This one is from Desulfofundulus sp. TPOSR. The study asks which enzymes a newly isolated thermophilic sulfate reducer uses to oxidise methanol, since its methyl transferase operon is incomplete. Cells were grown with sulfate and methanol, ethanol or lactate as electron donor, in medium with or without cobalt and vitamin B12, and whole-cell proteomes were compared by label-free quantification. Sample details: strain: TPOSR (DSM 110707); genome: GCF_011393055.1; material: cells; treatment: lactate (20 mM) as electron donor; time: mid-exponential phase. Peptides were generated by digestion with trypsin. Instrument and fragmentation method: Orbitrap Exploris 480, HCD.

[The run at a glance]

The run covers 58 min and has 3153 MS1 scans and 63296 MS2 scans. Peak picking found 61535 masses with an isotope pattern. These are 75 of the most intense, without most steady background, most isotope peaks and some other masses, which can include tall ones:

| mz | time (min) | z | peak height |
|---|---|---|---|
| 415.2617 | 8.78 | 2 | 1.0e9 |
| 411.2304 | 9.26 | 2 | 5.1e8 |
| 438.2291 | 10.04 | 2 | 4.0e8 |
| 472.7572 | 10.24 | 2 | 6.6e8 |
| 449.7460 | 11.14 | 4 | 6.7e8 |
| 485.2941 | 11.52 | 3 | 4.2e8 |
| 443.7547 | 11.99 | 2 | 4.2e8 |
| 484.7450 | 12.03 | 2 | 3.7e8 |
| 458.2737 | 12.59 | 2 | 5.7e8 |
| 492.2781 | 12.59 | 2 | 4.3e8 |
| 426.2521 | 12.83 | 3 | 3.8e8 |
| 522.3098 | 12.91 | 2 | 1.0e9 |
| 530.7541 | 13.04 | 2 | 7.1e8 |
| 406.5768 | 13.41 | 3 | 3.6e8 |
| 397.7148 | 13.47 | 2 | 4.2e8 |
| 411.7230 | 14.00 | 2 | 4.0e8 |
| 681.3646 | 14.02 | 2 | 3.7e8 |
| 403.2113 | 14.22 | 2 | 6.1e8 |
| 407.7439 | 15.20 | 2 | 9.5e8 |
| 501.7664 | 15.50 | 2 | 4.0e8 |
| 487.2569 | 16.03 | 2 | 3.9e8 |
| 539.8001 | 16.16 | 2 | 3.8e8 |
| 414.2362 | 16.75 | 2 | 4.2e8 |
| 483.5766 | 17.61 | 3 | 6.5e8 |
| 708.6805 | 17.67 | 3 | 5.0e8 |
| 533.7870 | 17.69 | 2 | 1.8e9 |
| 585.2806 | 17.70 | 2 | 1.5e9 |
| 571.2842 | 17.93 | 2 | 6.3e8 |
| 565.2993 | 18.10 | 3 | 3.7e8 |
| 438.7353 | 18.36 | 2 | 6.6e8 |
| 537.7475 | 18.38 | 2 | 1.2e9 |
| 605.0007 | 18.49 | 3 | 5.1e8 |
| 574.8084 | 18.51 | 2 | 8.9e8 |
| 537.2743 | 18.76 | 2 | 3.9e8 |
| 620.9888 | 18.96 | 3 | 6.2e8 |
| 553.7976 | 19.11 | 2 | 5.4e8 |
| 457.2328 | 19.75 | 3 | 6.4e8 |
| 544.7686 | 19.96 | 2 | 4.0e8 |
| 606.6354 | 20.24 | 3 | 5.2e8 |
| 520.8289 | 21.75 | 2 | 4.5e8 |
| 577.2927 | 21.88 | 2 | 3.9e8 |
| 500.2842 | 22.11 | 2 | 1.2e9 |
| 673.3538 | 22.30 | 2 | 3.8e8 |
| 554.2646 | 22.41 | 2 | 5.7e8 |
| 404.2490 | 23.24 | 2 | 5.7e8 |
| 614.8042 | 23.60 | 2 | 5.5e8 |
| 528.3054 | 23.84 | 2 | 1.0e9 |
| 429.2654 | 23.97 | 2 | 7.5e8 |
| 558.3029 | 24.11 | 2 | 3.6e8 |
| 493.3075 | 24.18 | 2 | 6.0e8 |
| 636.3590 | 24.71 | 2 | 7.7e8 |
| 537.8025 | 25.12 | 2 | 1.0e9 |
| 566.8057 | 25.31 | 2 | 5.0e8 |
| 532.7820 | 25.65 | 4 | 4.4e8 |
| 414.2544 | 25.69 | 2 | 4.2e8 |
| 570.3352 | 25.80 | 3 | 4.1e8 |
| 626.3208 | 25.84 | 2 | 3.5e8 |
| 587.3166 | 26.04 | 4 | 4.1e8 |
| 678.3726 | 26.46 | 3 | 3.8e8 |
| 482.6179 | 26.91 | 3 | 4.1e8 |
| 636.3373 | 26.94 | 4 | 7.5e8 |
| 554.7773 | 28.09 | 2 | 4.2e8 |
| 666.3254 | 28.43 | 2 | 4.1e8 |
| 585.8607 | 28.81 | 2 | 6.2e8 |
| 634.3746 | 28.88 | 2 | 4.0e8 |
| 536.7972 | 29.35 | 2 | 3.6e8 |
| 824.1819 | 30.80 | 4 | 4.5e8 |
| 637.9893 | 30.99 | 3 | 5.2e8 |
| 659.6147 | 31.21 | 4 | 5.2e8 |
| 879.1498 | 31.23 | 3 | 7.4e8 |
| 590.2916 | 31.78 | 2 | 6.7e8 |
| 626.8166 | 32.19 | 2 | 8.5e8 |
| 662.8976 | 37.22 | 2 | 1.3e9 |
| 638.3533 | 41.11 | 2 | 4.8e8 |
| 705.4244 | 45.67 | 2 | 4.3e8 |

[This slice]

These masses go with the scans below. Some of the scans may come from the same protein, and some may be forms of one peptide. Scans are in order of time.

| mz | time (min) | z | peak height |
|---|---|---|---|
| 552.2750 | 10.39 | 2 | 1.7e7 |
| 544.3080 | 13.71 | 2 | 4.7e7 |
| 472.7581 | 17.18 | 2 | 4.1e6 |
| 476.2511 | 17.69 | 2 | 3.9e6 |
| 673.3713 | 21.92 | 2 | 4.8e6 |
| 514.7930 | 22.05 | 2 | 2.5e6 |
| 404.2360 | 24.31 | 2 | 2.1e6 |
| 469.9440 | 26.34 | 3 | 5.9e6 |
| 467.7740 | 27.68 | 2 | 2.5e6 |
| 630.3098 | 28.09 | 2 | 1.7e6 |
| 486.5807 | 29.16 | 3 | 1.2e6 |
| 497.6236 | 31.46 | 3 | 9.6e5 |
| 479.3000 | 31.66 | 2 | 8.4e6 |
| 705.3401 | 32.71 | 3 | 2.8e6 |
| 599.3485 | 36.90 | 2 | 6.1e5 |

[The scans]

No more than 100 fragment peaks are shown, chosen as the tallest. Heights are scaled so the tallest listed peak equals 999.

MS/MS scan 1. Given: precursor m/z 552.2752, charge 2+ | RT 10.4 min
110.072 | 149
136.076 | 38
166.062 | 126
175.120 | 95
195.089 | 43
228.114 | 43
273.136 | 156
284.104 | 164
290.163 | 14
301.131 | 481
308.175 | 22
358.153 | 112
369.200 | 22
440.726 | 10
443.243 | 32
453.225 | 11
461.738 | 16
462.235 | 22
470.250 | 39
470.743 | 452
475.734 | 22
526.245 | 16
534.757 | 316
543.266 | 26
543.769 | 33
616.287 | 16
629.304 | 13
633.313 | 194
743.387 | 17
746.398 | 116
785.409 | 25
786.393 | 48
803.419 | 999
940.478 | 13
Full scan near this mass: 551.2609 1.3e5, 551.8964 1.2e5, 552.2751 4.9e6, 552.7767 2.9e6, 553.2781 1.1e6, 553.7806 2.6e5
Ranking:
1. YHGIYTGHR (99%)
From: Tryptophan--tRNA ligase (SAMN02745219_01995, A0A1M6HEV4, Desulfofundulus thermosubterraneus)
Ions assigned:
y1	175.120
y3	369.200
y4	470.250
y5	633.313
y6	746.398
y7	803.419
y8	940.478
y8^2	470.743
b2	301.131
b3	358.153
y7-18	785.409
y7-17	786.393
y8-18^2	461.738
b4-18	453.225
b5-18	616.287
a2	273.136
precursor-18^2	543.266
int. HG	195.089
int. HGI	308.175
imm. H	110.072
imm. Y	136.076
precursor-18^2 13C	543.769

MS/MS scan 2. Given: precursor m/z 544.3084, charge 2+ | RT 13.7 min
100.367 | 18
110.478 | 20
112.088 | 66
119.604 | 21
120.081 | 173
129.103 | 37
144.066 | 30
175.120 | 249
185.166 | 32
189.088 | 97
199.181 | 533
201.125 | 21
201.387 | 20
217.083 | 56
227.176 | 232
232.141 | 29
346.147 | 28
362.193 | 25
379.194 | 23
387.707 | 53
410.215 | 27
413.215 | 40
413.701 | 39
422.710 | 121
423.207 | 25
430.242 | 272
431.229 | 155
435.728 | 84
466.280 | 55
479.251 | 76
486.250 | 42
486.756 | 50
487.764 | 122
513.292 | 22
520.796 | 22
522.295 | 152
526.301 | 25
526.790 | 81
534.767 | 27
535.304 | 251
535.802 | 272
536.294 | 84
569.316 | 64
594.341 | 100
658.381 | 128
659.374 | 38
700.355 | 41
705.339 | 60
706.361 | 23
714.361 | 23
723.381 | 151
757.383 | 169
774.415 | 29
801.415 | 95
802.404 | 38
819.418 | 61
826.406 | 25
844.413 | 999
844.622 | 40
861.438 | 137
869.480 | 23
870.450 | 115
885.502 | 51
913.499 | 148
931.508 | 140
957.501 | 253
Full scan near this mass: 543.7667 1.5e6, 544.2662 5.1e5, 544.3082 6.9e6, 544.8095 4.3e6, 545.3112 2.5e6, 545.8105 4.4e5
Ranking:
1. ILSGMRPTGR (99%)
From: Tryptophan--tRNA ligase (SAMN02745219_01995, A0A1M6HEV4, Desulfofundulus thermosubterraneus)
Ions assigned:
y1	175.120
y2	232.141
y4	430.242
y7^2	387.707
y8	861.438
y9^2	487.764
b2	227.176
b9	913.499
y4-17	413.215
y5-17	569.316
y6-17	700.355
y7-17	757.383
y7-17^2	379.194
y8-17	844.413
y8-17^2	422.710
y9-17	957.501
y9-17^2	479.251
a2	199.181
a9	885.502
precursor-18^2	535.304
int. LS	201.125
int. MRPT	486.250
imm. R-17	112.088
precursor-18^2 13C	535.802

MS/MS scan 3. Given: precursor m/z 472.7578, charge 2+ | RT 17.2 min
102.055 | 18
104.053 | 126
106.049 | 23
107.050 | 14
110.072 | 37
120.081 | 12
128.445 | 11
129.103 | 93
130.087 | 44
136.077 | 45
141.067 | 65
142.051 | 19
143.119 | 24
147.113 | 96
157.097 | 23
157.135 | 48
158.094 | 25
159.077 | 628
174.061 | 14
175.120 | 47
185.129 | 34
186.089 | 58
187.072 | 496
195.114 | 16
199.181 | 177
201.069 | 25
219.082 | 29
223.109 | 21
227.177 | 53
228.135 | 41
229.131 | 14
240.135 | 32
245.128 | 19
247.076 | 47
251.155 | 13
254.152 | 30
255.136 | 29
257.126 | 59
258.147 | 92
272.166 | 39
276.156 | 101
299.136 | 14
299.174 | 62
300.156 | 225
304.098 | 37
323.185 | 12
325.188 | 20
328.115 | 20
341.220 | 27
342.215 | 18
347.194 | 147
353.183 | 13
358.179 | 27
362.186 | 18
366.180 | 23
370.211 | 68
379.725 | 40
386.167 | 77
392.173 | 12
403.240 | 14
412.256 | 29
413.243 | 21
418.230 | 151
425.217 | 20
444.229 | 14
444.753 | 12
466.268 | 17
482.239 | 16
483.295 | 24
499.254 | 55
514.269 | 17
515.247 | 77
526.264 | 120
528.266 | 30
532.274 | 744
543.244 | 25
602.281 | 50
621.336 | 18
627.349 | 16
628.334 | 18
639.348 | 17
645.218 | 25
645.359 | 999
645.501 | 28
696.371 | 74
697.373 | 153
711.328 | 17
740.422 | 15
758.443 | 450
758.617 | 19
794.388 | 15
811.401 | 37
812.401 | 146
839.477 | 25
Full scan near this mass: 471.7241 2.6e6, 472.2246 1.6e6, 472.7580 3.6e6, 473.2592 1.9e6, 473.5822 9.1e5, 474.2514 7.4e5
Ranking:
1. DALINAAEK (99%)
From: 5'-methylthioadenosine phosphorylase (SAMN02745219_00938, A0A1M6DJF8, Desulfofundulus thermosubterraneus)
Ions assigned:
y1	147.113
y2	276.156
y3	347.194
y4	418.230
y5	532.274
y6	645.359
y6^2	323.185
y7	758.443
y7^2	379.725
b2	187.072
b3	300.156
b4	413.243
y1-18	129.103
y1-17	130.087
y2-18	258.147
y5-18	514.269
y5-17	515.247
y6-18	627.349
y6-17	628.334
a2	159.077
int. AL-28	157.135
int. NA-28	158.094
int. AL	185.129
int. NA	186.089
int. LI-28	199.181
int. LI	227.177
int. IN	228.135
int. NAA	257.126
int. INA	299.174
int. LIN	341.220
int. INAA	370.211
int. NAAE	386.167
int. ALIN	412.256
imm. E	102.055

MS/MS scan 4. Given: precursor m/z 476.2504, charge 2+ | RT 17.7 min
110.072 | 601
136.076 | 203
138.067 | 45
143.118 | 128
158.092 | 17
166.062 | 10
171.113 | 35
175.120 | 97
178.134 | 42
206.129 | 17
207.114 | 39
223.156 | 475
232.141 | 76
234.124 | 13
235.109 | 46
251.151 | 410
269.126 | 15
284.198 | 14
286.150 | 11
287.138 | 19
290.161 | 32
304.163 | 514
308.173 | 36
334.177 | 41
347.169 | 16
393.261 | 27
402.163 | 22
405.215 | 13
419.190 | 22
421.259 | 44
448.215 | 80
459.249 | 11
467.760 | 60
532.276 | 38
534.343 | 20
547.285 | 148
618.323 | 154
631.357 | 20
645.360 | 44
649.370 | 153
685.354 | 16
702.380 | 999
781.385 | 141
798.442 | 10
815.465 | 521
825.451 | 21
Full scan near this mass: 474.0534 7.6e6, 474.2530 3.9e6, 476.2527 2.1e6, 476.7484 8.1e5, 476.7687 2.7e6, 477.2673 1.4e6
Ranking:
1. GIYAVTDGR (99%)
From: 5'-methylthioadenosine phosphorylase (SAMN02745219_00938, A0A1M6DJF8, Desulfofundulus thermosubterraneus)
Ions assigned:
y1	175.120
y2	232.141
y3	347.169
y4	448.215
y5	547.285
y6	618.323
y7	781.385
b2	171.113
b3	334.177
b4	405.215
y1-17	158.092
a2	143.118
imm. Y	136.076

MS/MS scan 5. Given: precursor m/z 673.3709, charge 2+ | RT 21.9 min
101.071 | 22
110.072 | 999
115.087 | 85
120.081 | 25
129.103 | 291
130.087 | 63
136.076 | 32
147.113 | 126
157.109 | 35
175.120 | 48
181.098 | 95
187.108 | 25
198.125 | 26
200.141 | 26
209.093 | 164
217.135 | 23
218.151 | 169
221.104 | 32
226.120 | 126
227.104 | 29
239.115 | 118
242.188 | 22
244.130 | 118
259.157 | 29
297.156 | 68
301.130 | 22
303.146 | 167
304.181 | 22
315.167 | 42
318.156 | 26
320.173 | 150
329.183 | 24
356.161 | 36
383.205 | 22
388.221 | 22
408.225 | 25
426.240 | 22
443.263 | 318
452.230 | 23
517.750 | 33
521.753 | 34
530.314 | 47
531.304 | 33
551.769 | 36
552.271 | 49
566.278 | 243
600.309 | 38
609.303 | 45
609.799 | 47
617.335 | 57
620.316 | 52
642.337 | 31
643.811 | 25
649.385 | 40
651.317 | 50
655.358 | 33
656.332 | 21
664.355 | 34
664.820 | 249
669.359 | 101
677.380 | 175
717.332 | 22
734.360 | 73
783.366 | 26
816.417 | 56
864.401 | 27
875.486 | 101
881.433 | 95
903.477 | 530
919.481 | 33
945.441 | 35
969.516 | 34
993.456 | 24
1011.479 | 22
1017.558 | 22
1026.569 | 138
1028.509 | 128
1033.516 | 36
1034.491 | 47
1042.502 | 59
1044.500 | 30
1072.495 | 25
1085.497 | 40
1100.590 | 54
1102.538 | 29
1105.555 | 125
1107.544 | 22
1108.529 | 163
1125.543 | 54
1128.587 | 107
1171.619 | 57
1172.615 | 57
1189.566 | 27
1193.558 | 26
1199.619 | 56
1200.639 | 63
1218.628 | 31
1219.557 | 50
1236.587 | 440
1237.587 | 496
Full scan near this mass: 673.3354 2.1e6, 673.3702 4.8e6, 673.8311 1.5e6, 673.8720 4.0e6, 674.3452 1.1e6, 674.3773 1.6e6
Ranking:
1. YRPIFPEPQAK (99%)
From: Tryptophan--tRNA ligase (SAMN02745219_01995, A0A1M6HEV4, Desulfofundulus thermosubterraneus)
Ions assigned:
y1	147.113
y2	218.151
y4	443.263
y6	669.359
y9	1026.569
b2	320.173
b4	530.314
b5	677.380
b7	903.477
b9	1128.587
b10	1199.619
y1-18	129.103
y1-17	130.087
y2-18	200.141
y3-17	329.183
y4-17	426.240
b2-17	303.146
a5	649.385
a7	875.486
a9	1100.590
int. PQA	297.156
imm. Q	101.071
imm. F	120.081
imm. Y	136.076

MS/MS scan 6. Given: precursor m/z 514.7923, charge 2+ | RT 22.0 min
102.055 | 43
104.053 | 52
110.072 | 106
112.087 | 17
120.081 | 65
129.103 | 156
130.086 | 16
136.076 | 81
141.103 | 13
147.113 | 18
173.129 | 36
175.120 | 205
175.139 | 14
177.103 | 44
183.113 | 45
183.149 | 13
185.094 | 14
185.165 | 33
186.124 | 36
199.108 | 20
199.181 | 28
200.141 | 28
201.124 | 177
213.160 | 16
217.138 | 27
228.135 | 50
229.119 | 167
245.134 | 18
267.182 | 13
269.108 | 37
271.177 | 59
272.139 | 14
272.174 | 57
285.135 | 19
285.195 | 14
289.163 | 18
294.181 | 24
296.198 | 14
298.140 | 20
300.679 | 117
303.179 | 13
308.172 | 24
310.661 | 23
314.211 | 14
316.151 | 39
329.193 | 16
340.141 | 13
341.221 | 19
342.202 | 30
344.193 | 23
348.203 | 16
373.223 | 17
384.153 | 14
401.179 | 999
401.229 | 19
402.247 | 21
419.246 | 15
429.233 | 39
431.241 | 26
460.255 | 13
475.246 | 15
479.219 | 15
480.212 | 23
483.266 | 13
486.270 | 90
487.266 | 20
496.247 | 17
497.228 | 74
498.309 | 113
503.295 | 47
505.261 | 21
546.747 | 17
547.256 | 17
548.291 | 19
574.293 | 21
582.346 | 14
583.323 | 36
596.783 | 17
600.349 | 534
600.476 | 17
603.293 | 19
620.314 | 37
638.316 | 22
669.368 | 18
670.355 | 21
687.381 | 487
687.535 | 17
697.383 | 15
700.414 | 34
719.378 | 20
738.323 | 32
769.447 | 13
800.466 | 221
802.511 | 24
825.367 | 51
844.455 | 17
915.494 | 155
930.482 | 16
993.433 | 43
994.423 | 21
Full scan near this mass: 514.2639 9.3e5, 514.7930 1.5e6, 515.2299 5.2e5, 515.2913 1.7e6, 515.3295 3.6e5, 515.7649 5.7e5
Ranking:
1. LDISPTINR (99%)
From: Acetyltransferase (SAMN02745219_00380, A0A1M6BBU5, Desulfofundulus thermosubterraneus)
Ions assigned:
y1	175.120
y2	289.163
y3	402.247
y4	503.295
y5	600.349
y5^2	300.679
y6	687.381
y6^2	344.193
y7	800.466
y8	915.494
b2	229.119
b3	342.202
b4	429.233
y2-17	272.139
y4-17	486.270
y5-17	583.323
y6-18	669.368
y6-17	670.355
a2	201.124
a3	314.211
int. SP	185.094
int. PT	199.108
int. IN-28	200.141
int. IN	228.135
int. DIS-18	298.140
int. DIS	316.151
imm. R-17	112.087

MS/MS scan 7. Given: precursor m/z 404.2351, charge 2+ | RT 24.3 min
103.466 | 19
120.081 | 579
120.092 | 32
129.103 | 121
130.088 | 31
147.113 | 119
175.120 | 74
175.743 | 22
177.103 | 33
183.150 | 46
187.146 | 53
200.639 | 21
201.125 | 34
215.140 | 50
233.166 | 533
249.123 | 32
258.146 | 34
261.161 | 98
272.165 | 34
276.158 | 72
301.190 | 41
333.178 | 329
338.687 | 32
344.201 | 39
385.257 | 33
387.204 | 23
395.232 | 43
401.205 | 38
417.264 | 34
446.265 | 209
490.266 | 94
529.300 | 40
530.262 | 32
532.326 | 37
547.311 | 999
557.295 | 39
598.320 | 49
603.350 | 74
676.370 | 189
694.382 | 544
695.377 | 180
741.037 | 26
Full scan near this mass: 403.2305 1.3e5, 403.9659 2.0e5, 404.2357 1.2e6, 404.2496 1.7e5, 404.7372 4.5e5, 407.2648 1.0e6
Ranking:
1. LFTIGEK (99%)
From: 5'-methylthioadenosine phosphorylase (SAMN02745219_00938, A0A1M6DJF8, Desulfofundulus thermosubterraneus)
Ions assigned:
y1	147.113
y2	276.158
y3	333.178
y4	446.265
y5	547.311
y6	694.382
b2	261.161
b5	532.326
y1-18	129.103
y1-17	130.088
y2-18	258.146
y5-18	529.300
y6-18	676.370
y6-18^2	338.687
b3-18	344.201
a2	233.166
precursor-18^2	395.232
int. TI-28	187.146
int. TI	215.140
int. FT	249.123
int. TIG	272.165
int. TIGE	401.205
imm. F	120.081

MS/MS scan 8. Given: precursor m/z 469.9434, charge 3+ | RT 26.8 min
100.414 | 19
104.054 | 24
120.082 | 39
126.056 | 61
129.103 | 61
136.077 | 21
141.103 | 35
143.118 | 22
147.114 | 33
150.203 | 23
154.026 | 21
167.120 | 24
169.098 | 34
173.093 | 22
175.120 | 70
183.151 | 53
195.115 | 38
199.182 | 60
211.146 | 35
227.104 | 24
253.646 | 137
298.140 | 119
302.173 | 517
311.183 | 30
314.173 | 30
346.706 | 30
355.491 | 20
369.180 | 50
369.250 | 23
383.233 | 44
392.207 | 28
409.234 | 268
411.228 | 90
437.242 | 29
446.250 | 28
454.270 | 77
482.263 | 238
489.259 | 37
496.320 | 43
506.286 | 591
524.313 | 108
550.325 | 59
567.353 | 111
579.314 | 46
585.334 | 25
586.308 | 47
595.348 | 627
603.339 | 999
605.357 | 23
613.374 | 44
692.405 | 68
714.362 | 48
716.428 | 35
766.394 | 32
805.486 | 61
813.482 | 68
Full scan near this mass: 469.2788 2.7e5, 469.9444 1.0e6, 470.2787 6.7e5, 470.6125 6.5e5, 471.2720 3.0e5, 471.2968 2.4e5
Ranking:
1. APEALLPLPPPHR (99%)
From: Cobalt-precorrin 7 C15-methyltransferase (SAMN02745219_00954, A0A1M6DKZ7, Desulfofundulus thermosubterraneus)
Ions assigned:
y1	175.120
y3	409.234
y4	506.286
y4^2	253.646
y5	603.339
y5^2	302.173
y6	716.428
y7	813.482
b2	169.098
b3	298.140
b4	369.180
b5	482.263
b6	595.348
b7	692.405
b8	805.486
y3-17	392.207
y4-17	489.259
y5-17	586.308
a2	141.103
a5	454.270
a6	567.353
int. PP-28	167.120
int. LP-28	183.151
int. PP	195.115
int. LP	211.146
int. PE	227.104
int. EAL	314.173
int. PEAL	411.228
int. PEALL	524.313

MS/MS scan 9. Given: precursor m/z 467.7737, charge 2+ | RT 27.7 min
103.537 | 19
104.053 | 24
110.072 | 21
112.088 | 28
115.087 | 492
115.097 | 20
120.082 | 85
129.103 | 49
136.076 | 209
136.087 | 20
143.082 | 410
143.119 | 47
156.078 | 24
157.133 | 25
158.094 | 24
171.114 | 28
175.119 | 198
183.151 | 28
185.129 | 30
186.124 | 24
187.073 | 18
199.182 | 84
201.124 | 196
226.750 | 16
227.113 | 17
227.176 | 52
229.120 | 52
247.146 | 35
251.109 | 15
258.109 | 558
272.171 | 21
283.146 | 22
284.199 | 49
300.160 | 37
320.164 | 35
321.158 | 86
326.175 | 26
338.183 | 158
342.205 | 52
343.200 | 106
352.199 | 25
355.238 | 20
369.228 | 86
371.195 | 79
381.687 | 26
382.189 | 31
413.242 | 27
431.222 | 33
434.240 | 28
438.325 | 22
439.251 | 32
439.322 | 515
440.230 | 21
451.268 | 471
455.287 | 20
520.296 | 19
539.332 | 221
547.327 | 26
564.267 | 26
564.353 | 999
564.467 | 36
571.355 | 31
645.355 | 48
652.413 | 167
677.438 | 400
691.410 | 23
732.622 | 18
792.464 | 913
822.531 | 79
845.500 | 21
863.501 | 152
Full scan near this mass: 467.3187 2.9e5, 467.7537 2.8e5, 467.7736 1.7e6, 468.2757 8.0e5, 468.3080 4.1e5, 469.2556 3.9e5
Ranking:
1. AADILLYR (99%)
From: Tryptophan--tRNA ligase (SAMN02745219_01995, A0A1M6HEV4, Desulfofundulus thermosubterraneus)
Ions assigned:
y1	175.119
y2	338.183
y3	451.268
y4	564.353
y5	677.438
y6	792.464
y7	863.501
b2	143.082
b3	258.109
b4	371.195
y1-17	158.094
y2-17	321.158
y3-17	434.240
y4-17	547.327
a2	115.087
a4	343.200
int. AD	187.073
int. IL-28	199.182
int. DI-28	201.124
int. IL	227.176
int. DI	229.120
int. DIL	342.205
int. ADIL	413.242
int. DILL	455.287
imm. R-17	112.088
imm. Y	136.076

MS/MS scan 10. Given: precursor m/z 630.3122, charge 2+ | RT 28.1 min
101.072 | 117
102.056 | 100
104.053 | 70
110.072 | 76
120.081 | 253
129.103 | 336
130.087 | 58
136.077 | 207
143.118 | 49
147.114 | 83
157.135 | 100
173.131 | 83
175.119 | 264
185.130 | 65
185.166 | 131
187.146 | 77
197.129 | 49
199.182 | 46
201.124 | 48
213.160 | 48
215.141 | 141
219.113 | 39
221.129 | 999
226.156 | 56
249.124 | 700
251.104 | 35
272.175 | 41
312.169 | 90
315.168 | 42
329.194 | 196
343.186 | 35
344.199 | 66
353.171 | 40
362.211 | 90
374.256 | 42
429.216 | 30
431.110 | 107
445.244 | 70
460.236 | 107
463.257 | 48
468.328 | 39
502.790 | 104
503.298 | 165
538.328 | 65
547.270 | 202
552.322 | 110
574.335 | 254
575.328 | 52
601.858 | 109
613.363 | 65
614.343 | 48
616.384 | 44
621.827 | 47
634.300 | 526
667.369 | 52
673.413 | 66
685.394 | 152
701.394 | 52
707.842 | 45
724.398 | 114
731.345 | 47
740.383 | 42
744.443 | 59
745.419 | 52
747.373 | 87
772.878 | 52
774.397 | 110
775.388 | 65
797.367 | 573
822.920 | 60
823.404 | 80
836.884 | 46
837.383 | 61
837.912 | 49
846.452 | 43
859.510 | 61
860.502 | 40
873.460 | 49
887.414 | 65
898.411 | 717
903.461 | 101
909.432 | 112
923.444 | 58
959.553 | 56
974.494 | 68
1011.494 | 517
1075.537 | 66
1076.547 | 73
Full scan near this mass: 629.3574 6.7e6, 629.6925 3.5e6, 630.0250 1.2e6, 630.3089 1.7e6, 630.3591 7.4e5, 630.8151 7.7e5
Ranking:
1. TFLTYSSMPGR (99%)
From: Acetyltransferase (SAMN02745219_00380, A0A1M6BBU5, Desulfofundulus thermosubterraneus)
Ions assigned:
y1	175.119
y3	329.194
y4	460.236
y5	547.270
y6	634.300
y7	797.367
y8	898.411
y9	1011.494
b2	249.124
b3	362.211
b4	463.257
y3-17	312.169
b3-18	344.199
b4-18	445.244
a2	221.129
int. LT-28	187.146
int. LT-18	197.129
int. LT	215.141
int. YS	251.104
imm. M	104.053
imm. F	120.081
imm. Y	136.077
Further peaks fit a co-eluting peptide: RVIVVHGDQVVMEPTLEEALKR (4+, m/z 630.35): b4 468.328, y5 616.384, y6 745.419, y8 959.553

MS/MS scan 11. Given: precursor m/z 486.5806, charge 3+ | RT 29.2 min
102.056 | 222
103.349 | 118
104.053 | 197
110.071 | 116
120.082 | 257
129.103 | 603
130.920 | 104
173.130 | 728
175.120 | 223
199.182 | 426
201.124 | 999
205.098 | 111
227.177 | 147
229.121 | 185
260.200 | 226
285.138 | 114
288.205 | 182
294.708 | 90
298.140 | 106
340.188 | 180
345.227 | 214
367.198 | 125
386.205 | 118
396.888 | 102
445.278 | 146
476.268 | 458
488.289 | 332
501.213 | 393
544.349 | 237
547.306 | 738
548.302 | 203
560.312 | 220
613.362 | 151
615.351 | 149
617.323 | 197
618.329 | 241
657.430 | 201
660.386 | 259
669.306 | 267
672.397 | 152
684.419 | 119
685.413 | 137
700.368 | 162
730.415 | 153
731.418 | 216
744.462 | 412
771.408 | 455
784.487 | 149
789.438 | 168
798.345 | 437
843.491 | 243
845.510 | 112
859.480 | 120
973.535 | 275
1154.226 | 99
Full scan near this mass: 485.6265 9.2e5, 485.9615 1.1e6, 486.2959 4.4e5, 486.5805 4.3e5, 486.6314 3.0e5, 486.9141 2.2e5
Ranking:
1. HFESPAEIAMLGR (99%)
From: 5'-methylthioadenosine phosphorylase (SAMN02745219_00938, A0A1M6DJF8, Desulfofundulus thermosubterraneus)
Ions assigned:
y1	175.120
y3	345.227
y4	476.268
y5	547.306
y6	660.386
y7	789.438
b2	285.138
b4	501.213
b6	669.306
b7	798.345
y7-18	771.408
int. PAE	298.140
imm. E	102.056
imm. M	104.053
imm. H	110.071
imm. F	120.082
Further peaks fit a co-eluting peptide: DLSIVLNAK (2+, m/z 486.79): b2 229.121, y4 445.278, y5 544.349, y6 657.430, y7 744.462

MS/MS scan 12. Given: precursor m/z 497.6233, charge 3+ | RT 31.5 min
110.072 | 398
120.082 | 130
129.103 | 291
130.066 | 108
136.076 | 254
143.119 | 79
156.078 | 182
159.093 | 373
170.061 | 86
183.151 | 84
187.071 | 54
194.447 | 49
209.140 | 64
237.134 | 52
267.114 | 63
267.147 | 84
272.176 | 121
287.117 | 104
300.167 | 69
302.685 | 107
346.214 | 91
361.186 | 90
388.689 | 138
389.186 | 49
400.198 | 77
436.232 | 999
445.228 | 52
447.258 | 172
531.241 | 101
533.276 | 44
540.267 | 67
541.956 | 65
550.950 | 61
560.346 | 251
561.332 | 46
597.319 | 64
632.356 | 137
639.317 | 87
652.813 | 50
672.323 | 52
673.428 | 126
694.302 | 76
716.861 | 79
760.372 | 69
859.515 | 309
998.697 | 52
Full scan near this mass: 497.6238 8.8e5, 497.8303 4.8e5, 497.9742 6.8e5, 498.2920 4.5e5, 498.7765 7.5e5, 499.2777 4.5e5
Ranking:
1. HALNPVWIITAQK (99%)
From: Cobalt-precorrin 7 C15-methyltransferase (SAMN02745219_00954, A0A1M6DKZ7, Desulfofundulus thermosubterraneus)
Ions assigned:
y3	346.214
y4	447.258
y5	560.346
y6	673.428
y7	859.515
b4	436.232
b5^2	267.147
b6	632.356
y1-18	129.103
imm. H	110.072
imm. W	159.093

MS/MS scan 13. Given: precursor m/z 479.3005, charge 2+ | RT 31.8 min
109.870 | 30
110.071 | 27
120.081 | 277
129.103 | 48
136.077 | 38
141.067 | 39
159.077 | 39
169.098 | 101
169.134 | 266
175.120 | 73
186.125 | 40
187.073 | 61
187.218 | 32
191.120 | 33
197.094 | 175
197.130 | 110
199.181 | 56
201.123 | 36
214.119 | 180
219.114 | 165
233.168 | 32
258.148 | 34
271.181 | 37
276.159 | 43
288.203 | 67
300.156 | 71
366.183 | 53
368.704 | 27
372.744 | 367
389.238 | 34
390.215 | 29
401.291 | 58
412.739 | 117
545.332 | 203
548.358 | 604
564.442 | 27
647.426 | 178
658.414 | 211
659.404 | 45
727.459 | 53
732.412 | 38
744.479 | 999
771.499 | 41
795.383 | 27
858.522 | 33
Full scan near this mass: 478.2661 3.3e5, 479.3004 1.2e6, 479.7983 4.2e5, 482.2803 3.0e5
Ranking:
1. VNPVFILR (99%)
From: Methyl-viologen-reducing hydrogenase, delta subunit (SAMN02745219_00918, A0A1M6DI77, Desulfofundulus thermosubterraneus)
Ions assigned:
y1	175.120
y2	288.203
y3	401.291
y4	548.358
y5	647.426
y6	744.479
y6^2	372.744
y7	858.522
b2	214.119
y2-17	271.181
y6-17	727.459
b2-17	197.094
a2	186.125
int. PV-28	169.134
int. PV	197.130
imm. F	120.081

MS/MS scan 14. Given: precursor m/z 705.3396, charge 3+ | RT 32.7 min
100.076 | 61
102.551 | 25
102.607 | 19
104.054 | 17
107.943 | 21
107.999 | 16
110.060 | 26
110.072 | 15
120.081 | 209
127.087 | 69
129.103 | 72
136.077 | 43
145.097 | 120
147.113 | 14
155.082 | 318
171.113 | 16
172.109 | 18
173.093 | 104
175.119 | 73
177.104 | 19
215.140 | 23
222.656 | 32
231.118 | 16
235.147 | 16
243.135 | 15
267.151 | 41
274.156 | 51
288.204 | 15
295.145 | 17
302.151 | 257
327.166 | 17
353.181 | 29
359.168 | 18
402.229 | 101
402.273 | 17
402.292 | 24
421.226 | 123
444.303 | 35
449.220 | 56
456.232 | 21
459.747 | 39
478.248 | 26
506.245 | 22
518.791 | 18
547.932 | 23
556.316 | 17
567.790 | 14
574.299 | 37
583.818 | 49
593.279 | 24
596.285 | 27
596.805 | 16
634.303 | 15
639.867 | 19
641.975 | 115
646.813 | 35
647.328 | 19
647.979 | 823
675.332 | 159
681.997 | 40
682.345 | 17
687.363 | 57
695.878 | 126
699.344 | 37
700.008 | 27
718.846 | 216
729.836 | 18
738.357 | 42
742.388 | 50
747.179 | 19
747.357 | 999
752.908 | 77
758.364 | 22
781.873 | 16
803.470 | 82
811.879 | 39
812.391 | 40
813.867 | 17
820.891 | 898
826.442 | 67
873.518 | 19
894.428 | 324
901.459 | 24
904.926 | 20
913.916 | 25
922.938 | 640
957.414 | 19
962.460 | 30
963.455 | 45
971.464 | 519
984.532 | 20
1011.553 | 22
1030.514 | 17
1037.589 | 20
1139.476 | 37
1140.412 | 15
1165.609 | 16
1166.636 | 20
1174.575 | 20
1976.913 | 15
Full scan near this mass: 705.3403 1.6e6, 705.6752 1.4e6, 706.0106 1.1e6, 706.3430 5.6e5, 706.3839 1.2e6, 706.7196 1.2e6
Ranking:
1. ATPGFFGSGTGSEDVMERLR (99%)
From: Protease-4 (SAMN02745219_02842, A0A1M6KBX2, Desulfofundulus thermosubterraneus)
Ions assigned:
y1	175.119
y2	288.204
y3	444.303
y3^2	222.656
y6	803.470
y6^2	402.229
y7^2	459.747
y9^2	567.790
y11^2	646.813
y12^2	675.332
y13^2	718.846
y14^2	747.357
y15^2	820.891
y16^2	894.428
y17^2	922.938
y18^2	971.464
y18^3	647.979
b2	173.093
b4	327.166
b18^2	913.916
y4-17	556.316
y5-17	687.363
y7-17	901.459
y8-17	1030.514
y14-18^2	738.357
y15-18^2	811.879
y18-18^2	962.460
b2-18	155.082
b5-18	456.232
a2	145.097
precursor-18^3	699.344
int. VM	231.118
int. FF-28	267.151
int. FF	295.145
int. PGF	302.151
int. PGFF	449.220
int. PGFFG	506.245
imm. M	104.054
imm. F	120.081

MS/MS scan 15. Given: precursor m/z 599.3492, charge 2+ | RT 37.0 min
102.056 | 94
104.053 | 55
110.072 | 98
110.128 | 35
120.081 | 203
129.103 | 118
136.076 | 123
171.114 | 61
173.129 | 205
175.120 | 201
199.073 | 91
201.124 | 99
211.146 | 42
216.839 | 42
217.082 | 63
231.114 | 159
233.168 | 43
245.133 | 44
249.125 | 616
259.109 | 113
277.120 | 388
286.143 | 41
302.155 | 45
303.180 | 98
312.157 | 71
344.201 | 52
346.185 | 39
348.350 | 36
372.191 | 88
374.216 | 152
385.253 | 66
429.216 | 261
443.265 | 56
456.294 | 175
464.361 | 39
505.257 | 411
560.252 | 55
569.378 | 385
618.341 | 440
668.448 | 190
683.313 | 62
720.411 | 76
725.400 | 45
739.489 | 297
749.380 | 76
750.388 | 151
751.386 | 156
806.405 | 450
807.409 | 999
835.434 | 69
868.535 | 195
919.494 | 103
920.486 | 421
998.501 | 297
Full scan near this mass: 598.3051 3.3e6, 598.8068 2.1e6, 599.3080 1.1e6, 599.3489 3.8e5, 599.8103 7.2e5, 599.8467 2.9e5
Ranking:
1. ESLEAVLAPLR (99%)
From: Tryptophan--tRNA ligase (SAMN02745219_01995, A0A1M6HEV4, Desulfofundulus thermosubterraneus)
Ions assigned:
y1	175.120
y3	385.253
y4	456.294
y5	569.378
y6	668.448
y7	739.489
y8	868.535
b2	217.082
b2-18	199.073
b3-18	312.157
a1	102.056

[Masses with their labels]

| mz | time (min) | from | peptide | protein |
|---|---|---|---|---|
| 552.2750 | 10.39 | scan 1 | YHGIYTGHR | Tryptophan--tRNA ligase (A0A1M6HEV4) |
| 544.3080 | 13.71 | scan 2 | ILSGMRPTGR | Tryptophan--tRNA ligase (A0A1M6HEV4) |
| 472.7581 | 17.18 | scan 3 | DALINAAEK | 5'-methylthioadenosine phosphorylase (A0A1M6DJF8) |
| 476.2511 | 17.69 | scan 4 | GIYAVTDGR | 5'-methylthioadenosine phosphorylase (A0A1M6DJF8) |
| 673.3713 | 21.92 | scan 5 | YRPIFPEPQAK | Tryptophan--tRNA ligase (A0A1M6HEV4) |
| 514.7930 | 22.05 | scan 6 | LDISPTINR | Acetyltransferase (A0A1M6BBU5) |
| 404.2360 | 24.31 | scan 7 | LFTIGEK | 5'-methylthioadenosine phosphorylase (A0A1M6DJF8) |
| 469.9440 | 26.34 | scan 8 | APEALLPLPPPHR | Cobalt-precorrin 7 C15-methyltransferase (A0A1M6DKZ7) |
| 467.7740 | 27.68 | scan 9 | AADILLYR | Tryptophan--tRNA ligase (A0A1M6HEV4) |
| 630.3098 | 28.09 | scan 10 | TFLTYSSMPGR | Acetyltransferase (A0A1M6BBU5) |
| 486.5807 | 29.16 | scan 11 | HFESPAEIAMLGR | 5'-methylthioadenosine phosphorylase (A0A1M6DJF8) |
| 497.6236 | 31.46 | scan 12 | HALNPVWIITAQK | Cobalt-precorrin 7 C15-methyltransferase (A0A1M6DKZ7) |
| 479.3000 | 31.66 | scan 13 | VNPVFILR | Methyl-viologen-reducing hydrogenase, delta subunit (A0A1M6DI77) |
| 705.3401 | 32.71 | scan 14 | ATPGFFGSGTGSEDVMERLR | Protease-4 (A0A1M6KBX2) |
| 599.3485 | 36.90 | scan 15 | ESLEAVLAPLR | Tryptophan--tRNA ligase (A0A1M6HEV4) |

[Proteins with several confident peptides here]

- Scans 1, 2, 5, 9 and 15: 5 peptides of Tryptophan--tRNA ligase (SAMN02745219_01995, A0A1M6HEV4, Desulfofundulus thermosubterraneus). These scans cover residues 6-15, 137-144, 172-182, 244-252 and 276-286 of its 327 residues.
- Scans 3, 4, 7 and 11: 4 peptides of 5'-methylthioadenosine phosphorylase (SAMN02745219_00938, A0A1M6DJF8, Desulfofundulus thermosubterraneus). These scans cover residues 54-60, 148-156 and 168-189 of its 276 residues.
- Scans 6 and 10: 2 peptides of Acetyltransferase (SAMN02745219_00380, A0A1M6BBU5, Desulfofundulus thermosubterraneus). These scans cover residues 306-316 and 414-422 of its 722 residues.
- Scans 8 and 12: 2 peptides of Cobalt-precorrin 7 C15-methyltransferase (SAMN02745219_00954, A0A1M6DKZ7, Desulfofundulus thermosubterraneus). These scans cover residues 100-112 and 182-194 of its 201 residues.